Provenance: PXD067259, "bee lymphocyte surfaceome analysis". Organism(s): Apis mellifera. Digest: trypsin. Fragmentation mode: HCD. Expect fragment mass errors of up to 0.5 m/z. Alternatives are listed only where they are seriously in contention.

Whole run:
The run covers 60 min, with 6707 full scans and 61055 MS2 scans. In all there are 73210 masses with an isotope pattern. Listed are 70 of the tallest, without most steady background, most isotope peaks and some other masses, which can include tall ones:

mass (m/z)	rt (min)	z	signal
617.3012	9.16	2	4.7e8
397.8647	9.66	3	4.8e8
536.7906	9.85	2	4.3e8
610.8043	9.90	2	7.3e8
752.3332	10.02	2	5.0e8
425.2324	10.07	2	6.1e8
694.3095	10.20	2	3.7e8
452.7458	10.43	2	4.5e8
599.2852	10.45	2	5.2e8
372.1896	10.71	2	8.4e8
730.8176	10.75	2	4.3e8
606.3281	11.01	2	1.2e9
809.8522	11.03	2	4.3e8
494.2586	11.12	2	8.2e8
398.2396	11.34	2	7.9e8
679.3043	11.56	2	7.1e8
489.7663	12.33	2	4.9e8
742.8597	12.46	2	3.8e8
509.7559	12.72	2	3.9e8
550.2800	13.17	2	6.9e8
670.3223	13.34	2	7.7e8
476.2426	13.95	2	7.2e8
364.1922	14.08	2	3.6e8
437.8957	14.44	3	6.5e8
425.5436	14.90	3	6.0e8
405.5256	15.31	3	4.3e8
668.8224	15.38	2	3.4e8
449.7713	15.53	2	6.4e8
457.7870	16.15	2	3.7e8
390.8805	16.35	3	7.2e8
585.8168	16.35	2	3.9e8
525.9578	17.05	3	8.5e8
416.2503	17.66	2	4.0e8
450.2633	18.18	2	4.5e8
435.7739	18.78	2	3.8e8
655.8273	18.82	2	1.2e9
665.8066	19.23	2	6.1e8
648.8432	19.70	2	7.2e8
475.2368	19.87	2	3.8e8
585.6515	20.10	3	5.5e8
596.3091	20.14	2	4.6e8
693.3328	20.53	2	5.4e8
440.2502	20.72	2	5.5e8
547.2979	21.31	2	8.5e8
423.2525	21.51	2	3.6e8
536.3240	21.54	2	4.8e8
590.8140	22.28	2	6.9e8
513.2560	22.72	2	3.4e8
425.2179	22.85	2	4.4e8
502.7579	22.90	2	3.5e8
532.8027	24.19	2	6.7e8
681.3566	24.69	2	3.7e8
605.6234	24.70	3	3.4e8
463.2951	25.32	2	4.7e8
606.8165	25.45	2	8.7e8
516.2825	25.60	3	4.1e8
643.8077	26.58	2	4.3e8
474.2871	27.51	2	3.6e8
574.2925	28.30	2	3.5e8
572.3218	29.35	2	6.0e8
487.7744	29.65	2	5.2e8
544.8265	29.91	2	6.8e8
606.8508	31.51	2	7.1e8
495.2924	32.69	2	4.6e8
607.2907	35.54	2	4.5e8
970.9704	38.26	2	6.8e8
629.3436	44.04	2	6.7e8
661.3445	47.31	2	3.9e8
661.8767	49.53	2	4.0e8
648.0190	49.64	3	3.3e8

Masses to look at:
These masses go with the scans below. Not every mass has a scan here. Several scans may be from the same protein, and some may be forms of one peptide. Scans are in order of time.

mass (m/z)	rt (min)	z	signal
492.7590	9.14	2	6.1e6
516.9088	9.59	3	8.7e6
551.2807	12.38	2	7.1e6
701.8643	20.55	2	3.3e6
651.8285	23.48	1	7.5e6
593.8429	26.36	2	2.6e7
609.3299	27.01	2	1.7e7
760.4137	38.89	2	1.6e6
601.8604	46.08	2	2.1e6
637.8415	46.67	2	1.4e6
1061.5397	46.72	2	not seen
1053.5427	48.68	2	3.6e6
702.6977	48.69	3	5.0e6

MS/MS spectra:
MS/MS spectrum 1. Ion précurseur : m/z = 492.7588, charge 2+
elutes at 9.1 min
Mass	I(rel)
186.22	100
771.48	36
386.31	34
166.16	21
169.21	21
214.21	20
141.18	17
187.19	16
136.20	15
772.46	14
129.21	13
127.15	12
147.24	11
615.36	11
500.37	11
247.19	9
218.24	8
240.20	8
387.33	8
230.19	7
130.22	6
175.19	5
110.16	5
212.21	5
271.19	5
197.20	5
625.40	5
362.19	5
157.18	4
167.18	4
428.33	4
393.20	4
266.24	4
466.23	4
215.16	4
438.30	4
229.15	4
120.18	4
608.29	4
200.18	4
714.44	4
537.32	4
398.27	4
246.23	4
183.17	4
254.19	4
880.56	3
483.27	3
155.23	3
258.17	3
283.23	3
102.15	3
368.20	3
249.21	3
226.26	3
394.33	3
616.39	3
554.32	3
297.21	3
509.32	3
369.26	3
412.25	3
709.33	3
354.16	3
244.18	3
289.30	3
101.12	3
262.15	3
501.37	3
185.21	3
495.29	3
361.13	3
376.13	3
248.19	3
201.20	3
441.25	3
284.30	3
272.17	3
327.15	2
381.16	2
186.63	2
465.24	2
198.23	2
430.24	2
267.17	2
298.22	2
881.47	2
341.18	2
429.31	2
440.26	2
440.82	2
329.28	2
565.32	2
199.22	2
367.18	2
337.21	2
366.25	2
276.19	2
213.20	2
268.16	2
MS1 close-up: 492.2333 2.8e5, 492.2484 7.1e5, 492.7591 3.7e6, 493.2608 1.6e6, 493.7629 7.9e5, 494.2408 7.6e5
Fragment assignments: y(1) = 147.24 | y(2) = 218.24 | y(3) = 289.30 | y(4) = 386.31 | y(5) = 500.37 | y(6) = 615.36 | y(7) = 714.44 | y(8) = 771.48 | b(2) = 214.21 | b(3) = 271.19 | y(1)-H2O = 129.21 | y(2)-H2O = 200.18 | b(2)-NH3 = 197.20 | b(3)-NH3 = 254.19 | a(2) = 186.22 | y(4) 13C = 387.33 | y(5) 13C = 501.37 | y(6) 13C = 616.39 | y(8) 13C = 772.46
Assignment: NVGVDNPAAK
Confidence: 99%

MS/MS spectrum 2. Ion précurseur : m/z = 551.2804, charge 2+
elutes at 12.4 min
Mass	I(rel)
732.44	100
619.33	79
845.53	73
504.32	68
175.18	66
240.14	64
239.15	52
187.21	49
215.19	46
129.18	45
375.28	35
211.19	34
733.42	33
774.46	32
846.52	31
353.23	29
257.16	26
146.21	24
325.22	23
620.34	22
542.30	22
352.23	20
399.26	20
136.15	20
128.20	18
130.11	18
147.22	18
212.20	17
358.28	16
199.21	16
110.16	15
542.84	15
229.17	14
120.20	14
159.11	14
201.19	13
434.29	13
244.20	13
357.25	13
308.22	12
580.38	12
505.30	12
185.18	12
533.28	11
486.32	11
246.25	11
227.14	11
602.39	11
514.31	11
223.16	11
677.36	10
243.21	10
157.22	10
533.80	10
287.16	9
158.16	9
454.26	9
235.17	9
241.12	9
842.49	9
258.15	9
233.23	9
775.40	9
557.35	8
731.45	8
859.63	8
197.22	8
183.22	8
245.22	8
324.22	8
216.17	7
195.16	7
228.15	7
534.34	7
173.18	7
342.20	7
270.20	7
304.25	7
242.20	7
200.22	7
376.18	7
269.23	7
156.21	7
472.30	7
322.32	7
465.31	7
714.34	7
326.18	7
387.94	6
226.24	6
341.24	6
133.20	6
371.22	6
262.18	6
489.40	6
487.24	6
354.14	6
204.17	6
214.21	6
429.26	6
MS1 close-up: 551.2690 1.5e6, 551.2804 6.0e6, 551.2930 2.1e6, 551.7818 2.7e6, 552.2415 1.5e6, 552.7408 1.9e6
Fragment assignments: y(1) = 175.18 | y(2) = 304.25 | y(3) = 375.28 | y(4) = 504.32 | y(5) = 619.33 | y(6) = 732.44 | y(7) = 845.53 | b(2) = 257.16 | y(1)-H2O = 157.22 | y(2)-NH3 = 287.16 | y(3)-H2O = 357.25 | y(4)-H2O = 486.32 | y(6)-H2O = 714.34 | b(2)-H2O = 239.15 | b(2)-NH3 = 240.14 | b(3)-H2O = 352.23 | b(3)-NH3 = 353.23 | b(4)-H2O = 465.31 | b(5)-H2O = 580.38 | a(2) = 229.17 | a(3) = 342.20 | precursor-H2O++ = 542.30 | b(3)-NH3 13C = 354.14 | y(3) 13C = 376.18 | y(4) 13C = 505.30 | y(5) 13C = 620.34 | y(6) 13C = 733.42 | y(7) 13C = 846.52
Assignment: QQILDEAER
Confidence: 99%

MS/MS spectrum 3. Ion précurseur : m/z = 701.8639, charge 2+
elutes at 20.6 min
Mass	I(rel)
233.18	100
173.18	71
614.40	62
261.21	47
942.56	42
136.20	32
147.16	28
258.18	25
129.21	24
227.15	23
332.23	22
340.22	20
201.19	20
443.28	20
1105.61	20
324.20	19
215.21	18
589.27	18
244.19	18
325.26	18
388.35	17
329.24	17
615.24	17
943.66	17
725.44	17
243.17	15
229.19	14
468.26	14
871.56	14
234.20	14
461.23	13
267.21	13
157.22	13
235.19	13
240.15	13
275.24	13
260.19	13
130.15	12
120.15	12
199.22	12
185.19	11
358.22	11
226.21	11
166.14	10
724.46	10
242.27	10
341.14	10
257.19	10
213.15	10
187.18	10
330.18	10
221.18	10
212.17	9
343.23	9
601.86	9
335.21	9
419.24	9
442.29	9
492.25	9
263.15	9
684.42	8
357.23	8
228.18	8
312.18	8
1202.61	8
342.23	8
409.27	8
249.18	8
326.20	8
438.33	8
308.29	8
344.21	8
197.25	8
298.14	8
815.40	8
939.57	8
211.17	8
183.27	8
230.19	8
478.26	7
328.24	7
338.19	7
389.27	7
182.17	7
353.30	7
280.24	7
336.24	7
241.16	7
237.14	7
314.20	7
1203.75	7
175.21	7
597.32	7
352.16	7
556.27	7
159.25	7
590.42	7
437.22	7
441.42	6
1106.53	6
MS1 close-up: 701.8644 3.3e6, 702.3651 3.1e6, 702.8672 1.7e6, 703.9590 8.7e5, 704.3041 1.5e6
Fragment assignments: y(1) = 147.16 | y(2) = 275.24 | y(3) = 388.35 | y(5) = 614.40 | y(7) = 871.56 | y(8) = 942.56 | y(9) = 1105.61 | y(10) = 1202.61 | y(10)++ = 601.86 | b(2) = 201.19 | b(3) = 298.14 | b(4) = 461.23 | y(2)-H2O = 257.19 | y(2)-NH3 = 258.18 | y(5)-NH3 = 597.32 | y(6)-H2O = 724.46 | y(6)-NH3 = 725.44 | b(2)-H2O = 183.27 | b(3)-H2O = 280.24 | b(4)-H2O = 443.28 | a(2) = 173.18 | Y immonium = 136.20 | y(5) 13C = 615.24 | y(8) 13C = 943.66 | y(9) 13C = 1106.53 | y(10) 13C = 1203.75
Assignment: SIPYAEQPEIQK
Confidence: 99%

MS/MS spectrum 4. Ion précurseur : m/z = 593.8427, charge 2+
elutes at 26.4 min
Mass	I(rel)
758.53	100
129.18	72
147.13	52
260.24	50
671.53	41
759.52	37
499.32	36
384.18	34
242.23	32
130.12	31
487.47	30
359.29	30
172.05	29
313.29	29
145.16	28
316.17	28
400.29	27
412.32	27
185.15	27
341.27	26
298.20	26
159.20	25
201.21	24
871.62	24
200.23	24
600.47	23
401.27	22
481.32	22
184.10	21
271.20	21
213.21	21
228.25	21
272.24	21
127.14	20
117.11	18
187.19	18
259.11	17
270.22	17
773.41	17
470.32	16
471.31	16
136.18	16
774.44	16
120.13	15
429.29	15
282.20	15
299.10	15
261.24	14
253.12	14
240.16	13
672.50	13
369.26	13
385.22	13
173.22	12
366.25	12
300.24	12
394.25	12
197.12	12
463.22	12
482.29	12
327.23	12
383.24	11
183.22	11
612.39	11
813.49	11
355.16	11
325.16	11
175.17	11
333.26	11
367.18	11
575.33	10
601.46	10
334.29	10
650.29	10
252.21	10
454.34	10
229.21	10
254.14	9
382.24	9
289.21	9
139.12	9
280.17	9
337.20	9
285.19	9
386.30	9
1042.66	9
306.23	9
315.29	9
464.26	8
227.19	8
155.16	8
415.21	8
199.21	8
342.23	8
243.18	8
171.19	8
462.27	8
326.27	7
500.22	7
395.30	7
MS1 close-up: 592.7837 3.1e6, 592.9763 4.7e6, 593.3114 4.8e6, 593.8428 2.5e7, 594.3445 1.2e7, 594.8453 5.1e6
Fragment assignments: y(1) = 147.13 | y(2) = 260.24 | y(3) = 359.29 | y(4) = 487.47 | y(5) = 600.47 | y(6) = 671.53 | y(7) = 758.53 | y(8) = 871.62 | y(10) = 1042.66 | b(2) = 145.16 | b(4) = 316.17 | b(5) = 429.29 | y(1)-H2O = 129.18 | y(2)-H2O = 242.23 | y(3)-H2O = 341.27 | y(4)-NH3 = 470.32 | b(2)-H2O = 127.14 | b(3)-H2O = 184.10 | b(4)-H2O = 298.20 | b(5)-NH3 = 412.32 | a(2) = 117.11 | y(5) 13C = 601.46 | y(6) 13C = 672.50 | y(7) 13C = 759.52
Assignment: GSGNLSAIQVIK
Confidence: 99%

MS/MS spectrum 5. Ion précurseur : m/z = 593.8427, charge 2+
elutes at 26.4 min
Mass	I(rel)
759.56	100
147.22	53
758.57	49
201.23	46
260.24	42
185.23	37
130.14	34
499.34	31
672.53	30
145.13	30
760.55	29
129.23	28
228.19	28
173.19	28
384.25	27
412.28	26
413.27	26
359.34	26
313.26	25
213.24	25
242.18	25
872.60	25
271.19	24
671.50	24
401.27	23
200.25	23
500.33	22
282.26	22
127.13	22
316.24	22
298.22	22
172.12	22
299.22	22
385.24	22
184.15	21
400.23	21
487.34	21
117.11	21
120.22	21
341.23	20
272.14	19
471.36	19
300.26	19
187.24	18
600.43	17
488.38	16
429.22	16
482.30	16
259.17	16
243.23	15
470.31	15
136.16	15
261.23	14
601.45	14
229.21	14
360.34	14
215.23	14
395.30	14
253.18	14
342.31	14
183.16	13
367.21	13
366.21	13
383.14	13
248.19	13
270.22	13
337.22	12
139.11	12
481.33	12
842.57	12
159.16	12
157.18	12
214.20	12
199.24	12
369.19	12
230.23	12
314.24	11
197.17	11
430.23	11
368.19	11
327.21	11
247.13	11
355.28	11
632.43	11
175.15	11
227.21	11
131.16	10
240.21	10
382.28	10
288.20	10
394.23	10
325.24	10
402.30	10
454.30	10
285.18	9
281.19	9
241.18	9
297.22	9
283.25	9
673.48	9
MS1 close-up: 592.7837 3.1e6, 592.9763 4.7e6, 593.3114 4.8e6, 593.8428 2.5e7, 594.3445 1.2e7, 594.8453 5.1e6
The same precursor as scan 4 and at about the same time. Shared peaks include scan 4's b(5), y(1), y(2), y(3), y(4), y(5), y(6) and y(7).
Fragment assignments: y(1) = 147.22 | y(2) = 260.24 | y(3) = 359.34 | y(4) = 487.34 | y(5) = 600.43 | y(6) = 671.50 | y(7) = 758.57 | b(2) = 145.13 | b(4) = 316.24 | b(5) = 429.22 | y(1)-NH3 = 130.14 | y(4)-NH3 = 470.31 | b(2)-H2O = 127.13 | b(3)-H2O = 184.15 | b(4)-H2O = 298.22 | b(5)-NH3 = 412.28 | a(2) = 117.11 | a(4) = 288.20 | a(5) = 401.27
Assignment: GSGNLSAIQVIK
Confidence: 99%

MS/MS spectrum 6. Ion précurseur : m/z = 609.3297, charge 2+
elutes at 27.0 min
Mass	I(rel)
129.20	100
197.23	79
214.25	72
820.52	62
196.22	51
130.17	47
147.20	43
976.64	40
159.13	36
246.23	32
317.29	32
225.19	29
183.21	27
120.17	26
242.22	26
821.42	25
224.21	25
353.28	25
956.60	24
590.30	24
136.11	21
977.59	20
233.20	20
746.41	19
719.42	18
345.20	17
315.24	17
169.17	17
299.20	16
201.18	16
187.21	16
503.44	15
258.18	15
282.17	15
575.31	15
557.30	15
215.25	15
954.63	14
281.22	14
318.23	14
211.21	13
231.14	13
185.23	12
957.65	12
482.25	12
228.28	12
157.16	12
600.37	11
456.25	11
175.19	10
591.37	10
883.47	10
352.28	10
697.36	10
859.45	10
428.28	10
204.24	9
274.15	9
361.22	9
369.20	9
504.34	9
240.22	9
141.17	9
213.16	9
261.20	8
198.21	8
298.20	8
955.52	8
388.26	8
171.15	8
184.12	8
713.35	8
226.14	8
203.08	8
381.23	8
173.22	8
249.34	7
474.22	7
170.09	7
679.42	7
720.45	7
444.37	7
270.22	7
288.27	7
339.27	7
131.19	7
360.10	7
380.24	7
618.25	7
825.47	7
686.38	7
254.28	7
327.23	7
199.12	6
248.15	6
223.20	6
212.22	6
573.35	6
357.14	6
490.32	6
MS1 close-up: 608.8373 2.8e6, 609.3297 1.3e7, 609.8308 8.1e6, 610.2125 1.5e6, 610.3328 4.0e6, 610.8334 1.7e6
Fragment assignments: y(1) = 147.20 | y(2) = 246.23 | y(3) = 317.29 | y(4) = 503.44 | y(5) = 590.30 | y(6) = 719.42 | y(7) = 820.52 | y(9) = 976.64 | b(2) = 242.22 | b(3) = 299.20 | y(1)-H2O = 129.20 | y(2)-H2O = 228.28 | y(5)-NH3 = 573.35 | b(2)-H2O = 224.21 | b(2)-NH3 = 225.19 | b(3)-H2O = 281.22 | b(3)-NH3 = 282.17 | b(4)-H2O = 380.24 | b(4)-NH3 = 381.23 | b(7)-H2O = 697.36 | b(8)-H2O = 883.47 | a(2) = 214.25 | W immonium = 159.13 | y(5) 13C = 591.37 | y(6) 13C = 720.45 | y(7) 13C = 821.42 | y(9) 13C = 977.59
Assignment: QLGVTESWAVK
Confidence: 99%

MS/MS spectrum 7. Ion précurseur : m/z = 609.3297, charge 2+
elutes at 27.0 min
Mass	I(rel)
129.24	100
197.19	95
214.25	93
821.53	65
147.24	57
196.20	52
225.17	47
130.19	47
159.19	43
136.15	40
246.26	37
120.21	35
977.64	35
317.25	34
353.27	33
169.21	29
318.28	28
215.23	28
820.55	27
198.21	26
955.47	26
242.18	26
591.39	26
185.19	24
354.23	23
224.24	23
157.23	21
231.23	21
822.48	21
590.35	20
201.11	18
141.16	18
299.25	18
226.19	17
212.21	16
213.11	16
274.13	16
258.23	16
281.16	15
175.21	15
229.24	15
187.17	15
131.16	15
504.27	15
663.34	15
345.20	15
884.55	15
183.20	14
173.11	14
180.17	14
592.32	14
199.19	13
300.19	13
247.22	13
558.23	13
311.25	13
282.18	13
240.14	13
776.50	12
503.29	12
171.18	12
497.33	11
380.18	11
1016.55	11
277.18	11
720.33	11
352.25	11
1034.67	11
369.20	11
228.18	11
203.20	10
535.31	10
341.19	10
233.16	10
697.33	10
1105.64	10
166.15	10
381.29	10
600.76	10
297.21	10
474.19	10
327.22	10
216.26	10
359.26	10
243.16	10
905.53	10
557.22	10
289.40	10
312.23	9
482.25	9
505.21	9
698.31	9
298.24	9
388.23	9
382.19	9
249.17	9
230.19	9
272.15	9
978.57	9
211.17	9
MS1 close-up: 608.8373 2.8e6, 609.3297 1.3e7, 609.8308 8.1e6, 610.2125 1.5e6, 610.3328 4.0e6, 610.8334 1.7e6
The same precursor as scan 6 and at about the same time. The peaks in common include that scan's b(2), b(3), y(1), y(2), y(3), y(4), y(5) and y(7).
Fragment assignments: y(1) = 147.24 | y(2) = 246.26 | y(3) = 317.25 | y(4) = 503.29 | y(5) = 590.35 | y(7) = 820.55 | b(2) = 242.18 | b(3) = 299.25 | y(1)-H2O = 129.24 | y(2)-NH3 = 229.24 | b(2)-H2O = 224.24 | b(2)-NH3 = 225.17 | b(3)-H2O = 281.16 | b(9)-NH3 = 955.47 | a(2) = 214.25 | W immonium = 159.19
Assignment: QLGVTESWAVK
Confidence: 99%

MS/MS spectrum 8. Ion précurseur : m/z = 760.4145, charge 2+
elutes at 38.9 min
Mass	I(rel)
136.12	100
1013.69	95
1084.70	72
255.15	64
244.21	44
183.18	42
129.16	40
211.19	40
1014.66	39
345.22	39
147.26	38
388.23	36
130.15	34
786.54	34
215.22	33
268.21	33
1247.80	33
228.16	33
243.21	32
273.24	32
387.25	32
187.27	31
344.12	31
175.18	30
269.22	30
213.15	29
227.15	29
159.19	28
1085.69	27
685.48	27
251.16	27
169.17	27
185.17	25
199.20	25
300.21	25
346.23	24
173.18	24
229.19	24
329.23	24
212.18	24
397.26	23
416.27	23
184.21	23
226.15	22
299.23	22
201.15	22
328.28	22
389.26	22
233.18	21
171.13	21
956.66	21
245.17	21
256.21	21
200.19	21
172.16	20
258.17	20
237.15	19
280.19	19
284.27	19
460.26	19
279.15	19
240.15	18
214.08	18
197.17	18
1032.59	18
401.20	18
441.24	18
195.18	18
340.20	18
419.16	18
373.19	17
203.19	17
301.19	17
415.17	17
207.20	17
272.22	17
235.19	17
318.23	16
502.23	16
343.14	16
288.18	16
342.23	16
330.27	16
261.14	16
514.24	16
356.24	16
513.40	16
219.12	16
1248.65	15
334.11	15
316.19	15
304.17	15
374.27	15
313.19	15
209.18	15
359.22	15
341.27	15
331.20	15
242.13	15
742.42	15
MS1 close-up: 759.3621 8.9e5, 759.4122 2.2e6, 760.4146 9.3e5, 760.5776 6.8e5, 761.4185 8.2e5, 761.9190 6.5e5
Fragment assignments: y(1) = 175.18 | y(2) = 288.18 | y(3) = 345.22 | y(7) = 685.48 | y(8) = 786.54 | y(10) = 956.66 | y(11) = 1013.69 | y(12) = 1084.70 | y(13) = 1247.80 | b(2) = 172.16 | b(3) = 273.24 | y(3)-NH3 = 328.28 | b(3)-H2O = 255.15 | b(4)-NH3 = 419.16 | Y immonium = 136.12 | y(11) 13C = 1014.66 | y(12) 13C = 1085.69 | y(13) 13C = 1248.65
Assignment: NGTYAGGLTGGIIGLR
Confidence: 99%

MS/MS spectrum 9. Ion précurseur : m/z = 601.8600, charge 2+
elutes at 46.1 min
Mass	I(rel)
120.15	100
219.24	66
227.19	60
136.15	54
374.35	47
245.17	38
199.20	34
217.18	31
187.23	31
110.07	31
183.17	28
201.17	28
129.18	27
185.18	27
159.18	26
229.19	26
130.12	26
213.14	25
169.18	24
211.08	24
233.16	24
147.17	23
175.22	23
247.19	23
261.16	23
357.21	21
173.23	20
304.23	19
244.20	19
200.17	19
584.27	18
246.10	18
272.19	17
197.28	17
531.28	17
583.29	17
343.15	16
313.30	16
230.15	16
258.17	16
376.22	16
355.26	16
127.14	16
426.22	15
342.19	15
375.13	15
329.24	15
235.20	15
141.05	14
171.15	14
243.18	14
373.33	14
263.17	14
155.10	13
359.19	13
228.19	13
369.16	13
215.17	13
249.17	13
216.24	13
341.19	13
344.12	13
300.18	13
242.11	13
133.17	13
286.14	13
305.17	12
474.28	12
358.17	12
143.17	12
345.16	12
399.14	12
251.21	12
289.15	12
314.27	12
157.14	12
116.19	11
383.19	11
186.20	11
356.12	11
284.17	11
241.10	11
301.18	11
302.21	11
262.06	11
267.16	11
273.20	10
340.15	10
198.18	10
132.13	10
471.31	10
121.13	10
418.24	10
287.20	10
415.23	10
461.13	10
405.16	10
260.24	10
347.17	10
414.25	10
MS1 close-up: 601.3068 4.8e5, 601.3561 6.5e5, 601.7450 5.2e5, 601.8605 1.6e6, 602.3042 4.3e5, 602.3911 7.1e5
Fragment assignments: y(1) = 147.17 | y(3) = 359.19 | y(4) = 474.28 | y(5) = 531.28 | b(2) = 247.19 | b(3) = 304.23 | b(3)-H2O = 286.14 | b(4)-H2O = 357.21 | a(2) = 219.24
Assignment: FVGAIAIGDLVK
Confidence: 99%

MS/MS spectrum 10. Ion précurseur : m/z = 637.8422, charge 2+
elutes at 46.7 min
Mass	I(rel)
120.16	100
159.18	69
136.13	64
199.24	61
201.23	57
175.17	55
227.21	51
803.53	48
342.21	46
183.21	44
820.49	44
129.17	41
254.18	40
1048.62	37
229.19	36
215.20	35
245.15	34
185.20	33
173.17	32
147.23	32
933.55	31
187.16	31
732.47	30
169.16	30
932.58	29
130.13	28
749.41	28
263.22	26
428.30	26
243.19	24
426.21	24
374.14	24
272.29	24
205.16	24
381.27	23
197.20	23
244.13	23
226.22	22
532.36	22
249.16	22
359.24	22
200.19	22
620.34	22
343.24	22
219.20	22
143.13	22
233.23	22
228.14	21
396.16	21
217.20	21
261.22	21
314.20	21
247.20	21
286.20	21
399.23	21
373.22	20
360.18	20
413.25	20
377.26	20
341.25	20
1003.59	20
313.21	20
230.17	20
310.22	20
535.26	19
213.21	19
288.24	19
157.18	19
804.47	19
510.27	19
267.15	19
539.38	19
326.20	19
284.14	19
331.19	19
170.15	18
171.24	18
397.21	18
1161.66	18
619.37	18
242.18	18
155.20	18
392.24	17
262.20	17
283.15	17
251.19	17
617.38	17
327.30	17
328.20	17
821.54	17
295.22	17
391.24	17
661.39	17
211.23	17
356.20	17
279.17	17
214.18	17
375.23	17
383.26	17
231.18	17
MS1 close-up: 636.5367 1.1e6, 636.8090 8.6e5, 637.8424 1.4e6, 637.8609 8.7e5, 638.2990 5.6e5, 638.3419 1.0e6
Fragment assignments: y(1) = 175.17 | y(2) = 288.24 | y(4) = 532.36 | y(5) = 661.39 | y(6) = 732.47 | y(7) = 803.53 | y(8) = 932.58 | y(9) = 1003.59 | y(11) = 1161.66 | b(2) = 201.23 | b(3) = 272.29 | b(4) = 343.24 | y(1)-H2O = 157.18 | b(2)-H2O = 183.21 | b(3)-H2O = 254.18 | a(2) = 173.17 | y(7) 13C = 804.47
Assignment: LSAAEAAEMILR
Confidence: 90%

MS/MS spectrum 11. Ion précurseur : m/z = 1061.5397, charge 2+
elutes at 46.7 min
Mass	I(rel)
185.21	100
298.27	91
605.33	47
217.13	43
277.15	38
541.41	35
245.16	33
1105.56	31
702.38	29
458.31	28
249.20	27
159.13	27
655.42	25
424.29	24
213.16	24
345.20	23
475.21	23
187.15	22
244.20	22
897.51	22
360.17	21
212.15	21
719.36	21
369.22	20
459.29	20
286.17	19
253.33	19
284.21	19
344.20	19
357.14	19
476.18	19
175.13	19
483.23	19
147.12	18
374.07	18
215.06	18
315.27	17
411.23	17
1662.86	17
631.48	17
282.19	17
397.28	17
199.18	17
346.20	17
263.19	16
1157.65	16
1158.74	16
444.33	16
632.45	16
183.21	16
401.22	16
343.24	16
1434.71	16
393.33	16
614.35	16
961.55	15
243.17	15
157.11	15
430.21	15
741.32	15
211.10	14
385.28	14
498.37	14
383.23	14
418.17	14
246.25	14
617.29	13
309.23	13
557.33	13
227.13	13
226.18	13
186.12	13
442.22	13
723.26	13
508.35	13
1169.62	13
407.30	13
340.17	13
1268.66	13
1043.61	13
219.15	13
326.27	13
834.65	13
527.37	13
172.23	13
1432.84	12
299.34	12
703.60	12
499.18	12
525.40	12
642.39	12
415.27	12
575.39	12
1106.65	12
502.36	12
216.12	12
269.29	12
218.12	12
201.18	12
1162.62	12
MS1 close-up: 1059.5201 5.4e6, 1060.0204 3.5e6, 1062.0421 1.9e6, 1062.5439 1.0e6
Fragment assignments: y(1) = 147.12 | y(3) = 393.33 | y(4) = 508.35 | y(5) = 605.33 | y(6) = 719.36 | y(10) = 1169.62 | y(11) = 1268.66 | b(2) = 185.21 | b(3) = 298.27 | b(4) = 397.28 | b(5) = 498.37 | b(8) = 741.32 | y(6)-NH3 = 702.38 | a(2) = 157.11 | a(4) = 369.22 | a(6) = 527.37
Assignment: LALVTGGEIVSTFDNPDM[Oxidation]VK
Confidence: 99%

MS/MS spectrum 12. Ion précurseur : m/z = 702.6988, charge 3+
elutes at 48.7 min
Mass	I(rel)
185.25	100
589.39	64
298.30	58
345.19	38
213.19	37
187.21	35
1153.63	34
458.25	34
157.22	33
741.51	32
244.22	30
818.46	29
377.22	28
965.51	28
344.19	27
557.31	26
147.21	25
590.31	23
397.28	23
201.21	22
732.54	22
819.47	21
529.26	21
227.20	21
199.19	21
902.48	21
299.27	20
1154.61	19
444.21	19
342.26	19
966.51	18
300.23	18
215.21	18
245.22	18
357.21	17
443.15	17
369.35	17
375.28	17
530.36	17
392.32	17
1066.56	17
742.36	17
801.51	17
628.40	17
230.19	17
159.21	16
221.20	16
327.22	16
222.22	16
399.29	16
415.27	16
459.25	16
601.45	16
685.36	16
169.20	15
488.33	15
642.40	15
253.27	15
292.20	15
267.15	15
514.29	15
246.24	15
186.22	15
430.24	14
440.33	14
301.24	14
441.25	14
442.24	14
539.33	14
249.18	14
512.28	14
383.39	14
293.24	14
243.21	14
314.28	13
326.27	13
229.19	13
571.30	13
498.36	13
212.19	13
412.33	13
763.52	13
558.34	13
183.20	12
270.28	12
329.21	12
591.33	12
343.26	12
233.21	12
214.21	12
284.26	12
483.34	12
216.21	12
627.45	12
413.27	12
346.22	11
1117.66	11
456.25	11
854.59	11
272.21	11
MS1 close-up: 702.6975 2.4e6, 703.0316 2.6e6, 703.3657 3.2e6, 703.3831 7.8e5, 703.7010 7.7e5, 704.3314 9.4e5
Against scan 11, this peptide measures about 15.99 Da lighter. Recurring here: that scan's b(2), b(3), b(4), b(5), b(8) and y(1). Shifted by that mass: scan 11's y(3) to 377.22, y(5) to 589.39, y(10) to 1153.63.
Fragment assignments: y(1) = 147.21 | y(2) = 246.24 | y(3) = 377.22 | y(5) = 589.39 | y(7) = 818.46 | y(8) = 965.51 | y(9) = 1066.56 | y(10) = 1153.63 | b(2) = 185.25 | b(3) = 298.30 | b(4) = 397.28 | b(5) = 498.36 | b(8) = 741.51 | b(9) = 854.59 | y(2)-NH3 = 229.19 | a(2) = 157.22 | a(3) = 270.28 | y(5) 13C = 590.31 | b(8) 13C = 742.36 | y(8) 13C = 966.51 | y(10) 13C = 1154.61
Assignment: LALVTGGEIVSTFDNPDMVK
Confidence: 99%

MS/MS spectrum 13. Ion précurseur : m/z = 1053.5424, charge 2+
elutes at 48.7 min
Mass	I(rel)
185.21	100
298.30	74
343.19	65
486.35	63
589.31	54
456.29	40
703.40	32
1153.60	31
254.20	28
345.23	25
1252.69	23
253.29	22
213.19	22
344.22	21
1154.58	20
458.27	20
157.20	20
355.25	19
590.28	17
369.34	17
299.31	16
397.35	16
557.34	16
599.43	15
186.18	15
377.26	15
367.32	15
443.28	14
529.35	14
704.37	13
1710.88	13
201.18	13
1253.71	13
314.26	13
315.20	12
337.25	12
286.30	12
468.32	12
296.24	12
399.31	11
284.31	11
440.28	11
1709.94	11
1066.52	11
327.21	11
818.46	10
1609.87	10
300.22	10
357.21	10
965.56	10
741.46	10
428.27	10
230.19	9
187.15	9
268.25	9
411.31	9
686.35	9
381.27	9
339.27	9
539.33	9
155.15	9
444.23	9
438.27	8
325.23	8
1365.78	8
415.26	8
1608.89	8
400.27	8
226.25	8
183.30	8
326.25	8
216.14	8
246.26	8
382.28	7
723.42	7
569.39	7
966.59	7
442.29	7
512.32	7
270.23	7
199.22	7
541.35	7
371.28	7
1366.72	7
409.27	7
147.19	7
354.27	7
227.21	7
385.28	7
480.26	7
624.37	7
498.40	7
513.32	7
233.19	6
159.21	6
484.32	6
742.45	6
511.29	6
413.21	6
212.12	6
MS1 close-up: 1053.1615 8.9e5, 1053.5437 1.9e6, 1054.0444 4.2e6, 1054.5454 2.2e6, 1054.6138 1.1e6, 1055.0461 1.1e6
Same neutral mass as scan 12, in a different charge state and at about the same time. Shared peaks include scan 12's y(1), y(2), y(3), y(5), y(7), y(8), y(9) and y(10).
Fragment assignments: y(1) = 147.19 | y(2) = 246.26 | y(3) = 377.26 | y(5) = 589.31 | y(6) = 703.40 | y(7) = 818.46 | y(8) = 965.56 | y(9) = 1066.52 | y(10) = 1153.60 | y(11) = 1252.69 | y(12) = 1365.78 | y(15) = 1608.89 | y(16) = 1709.94 | b(2) = 185.21 | b(3) = 298.30 | b(4) = 397.35 | b(5) = 498.40 | b(8) = 741.46 | y(6)-NH3 = 686.35 | b(5)-H2O = 480.26 | b(8)-H2O = 723.42 | a(2) = 157.20 | a(3) = 270.23 | a(4) = 369.34 | y(5) 13C = 590.28 | y(6) 13C = 704.37 | y(8) 13C = 966.59 | y(10) 13C = 1154.58 | y(11) 13C = 1253.71 | y(12) 13C = 1366.72 | y(16) 13C = 1710.88
Assignment: LALVTGGEIVSTFDNPDMVK
Confidence: 99%

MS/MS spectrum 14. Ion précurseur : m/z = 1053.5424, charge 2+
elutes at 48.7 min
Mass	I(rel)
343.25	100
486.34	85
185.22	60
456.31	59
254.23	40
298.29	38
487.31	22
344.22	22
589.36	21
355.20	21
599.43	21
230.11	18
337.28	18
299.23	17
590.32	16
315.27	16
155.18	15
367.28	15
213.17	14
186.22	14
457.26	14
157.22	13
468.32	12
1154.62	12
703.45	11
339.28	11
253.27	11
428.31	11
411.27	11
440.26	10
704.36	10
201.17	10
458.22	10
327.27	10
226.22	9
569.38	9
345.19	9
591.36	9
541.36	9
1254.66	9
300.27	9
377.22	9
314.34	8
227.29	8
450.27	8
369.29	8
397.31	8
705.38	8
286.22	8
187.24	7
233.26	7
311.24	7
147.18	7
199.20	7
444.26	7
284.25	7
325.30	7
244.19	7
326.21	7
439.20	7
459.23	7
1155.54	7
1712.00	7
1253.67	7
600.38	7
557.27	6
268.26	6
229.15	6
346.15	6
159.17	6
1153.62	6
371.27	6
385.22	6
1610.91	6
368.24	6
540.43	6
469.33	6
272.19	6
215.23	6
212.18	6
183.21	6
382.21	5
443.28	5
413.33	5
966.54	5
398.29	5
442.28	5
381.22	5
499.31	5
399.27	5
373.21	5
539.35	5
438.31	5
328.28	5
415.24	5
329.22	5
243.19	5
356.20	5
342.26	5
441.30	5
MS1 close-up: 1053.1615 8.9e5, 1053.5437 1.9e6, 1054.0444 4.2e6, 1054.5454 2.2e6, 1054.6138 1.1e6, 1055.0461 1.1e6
Same precursor as scan 13 and at about the same time. Recurring here: scan 13's b(2), b(3), b(4), y(1), y(3), y(5), y(6) and y(10).
Fragment assignments: y(1) = 147.18 | y(3) = 377.22 | y(5) = 589.36 | y(6) = 703.45 | y(10) = 1153.62 | b(2) = 185.22 | b(3) = 298.29 | b(4) = 397.31 | y(2)-NH3 = 229.15 | b(17)-H2O = 1712.00 | a(2) = 157.22 | a(4) = 369.29
Assignment: LALVTGGEIVSTFDNPDMVK
Confidence: 90%

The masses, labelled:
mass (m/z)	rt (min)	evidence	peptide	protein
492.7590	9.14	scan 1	NVGVDNPAAK	T-complex protein 1 subunit beta (A0A7M7R5N3)
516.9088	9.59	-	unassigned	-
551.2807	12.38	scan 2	QQILDEAER	T-complex protein 1 subunit beta (A0A7M7R5N3)
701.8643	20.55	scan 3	SIPYAEQPEIQK	Glyoxalase domain-containing protein 4 (A0A7M7R9K2)
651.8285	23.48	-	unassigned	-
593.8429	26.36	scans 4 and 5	GSGNLSAIQVIK	T-complex protein 1 subunit beta (A0A7M7R5N3)
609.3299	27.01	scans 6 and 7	QLGVTESWAVK	T-complex protein 1 subunit beta (A0A7M7R5N3)
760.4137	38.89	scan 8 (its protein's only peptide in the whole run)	NGTYAGGLTGGIIGLR	Mitochondrial import inner membrane translocase subunit TIM22 (A0A7M7GUF8) (rests on one peptide)
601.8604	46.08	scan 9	FVGAIAIGDLVK	T-complex protein 1 subunit beta (A0A7M7R5N3)
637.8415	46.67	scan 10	LSAAEAAEMILR	T-complex protein 1 subunit beta (A0A7M7R5N3)
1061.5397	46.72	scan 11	LALVTGGEIVSTFDNPDM[Oxidation]VK	T-complex protein 1 subunit beta (A0A7M7R5N3)
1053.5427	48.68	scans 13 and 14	LALVTGGEIVSTFDNPDMVK	T-complex protein 1 subunit beta (A0A7M7R5N3)
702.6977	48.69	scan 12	LALVTGGEIVSTFDNPDMVK	T-complex protein 1 subunit beta (A0A7M7R5N3)

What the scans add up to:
- Scans 1, 2, 4, 5, 6, 7, 9, 10, 11, 12, 13 and 14: 7 peptides of T-complex protein 1 subunit beta (409809, A0A7M7R5N3). These scans cover residues 27-38, 72-81, 191-202, 322-341, 379-387, 489-499 and 504-515 of its 534 residues.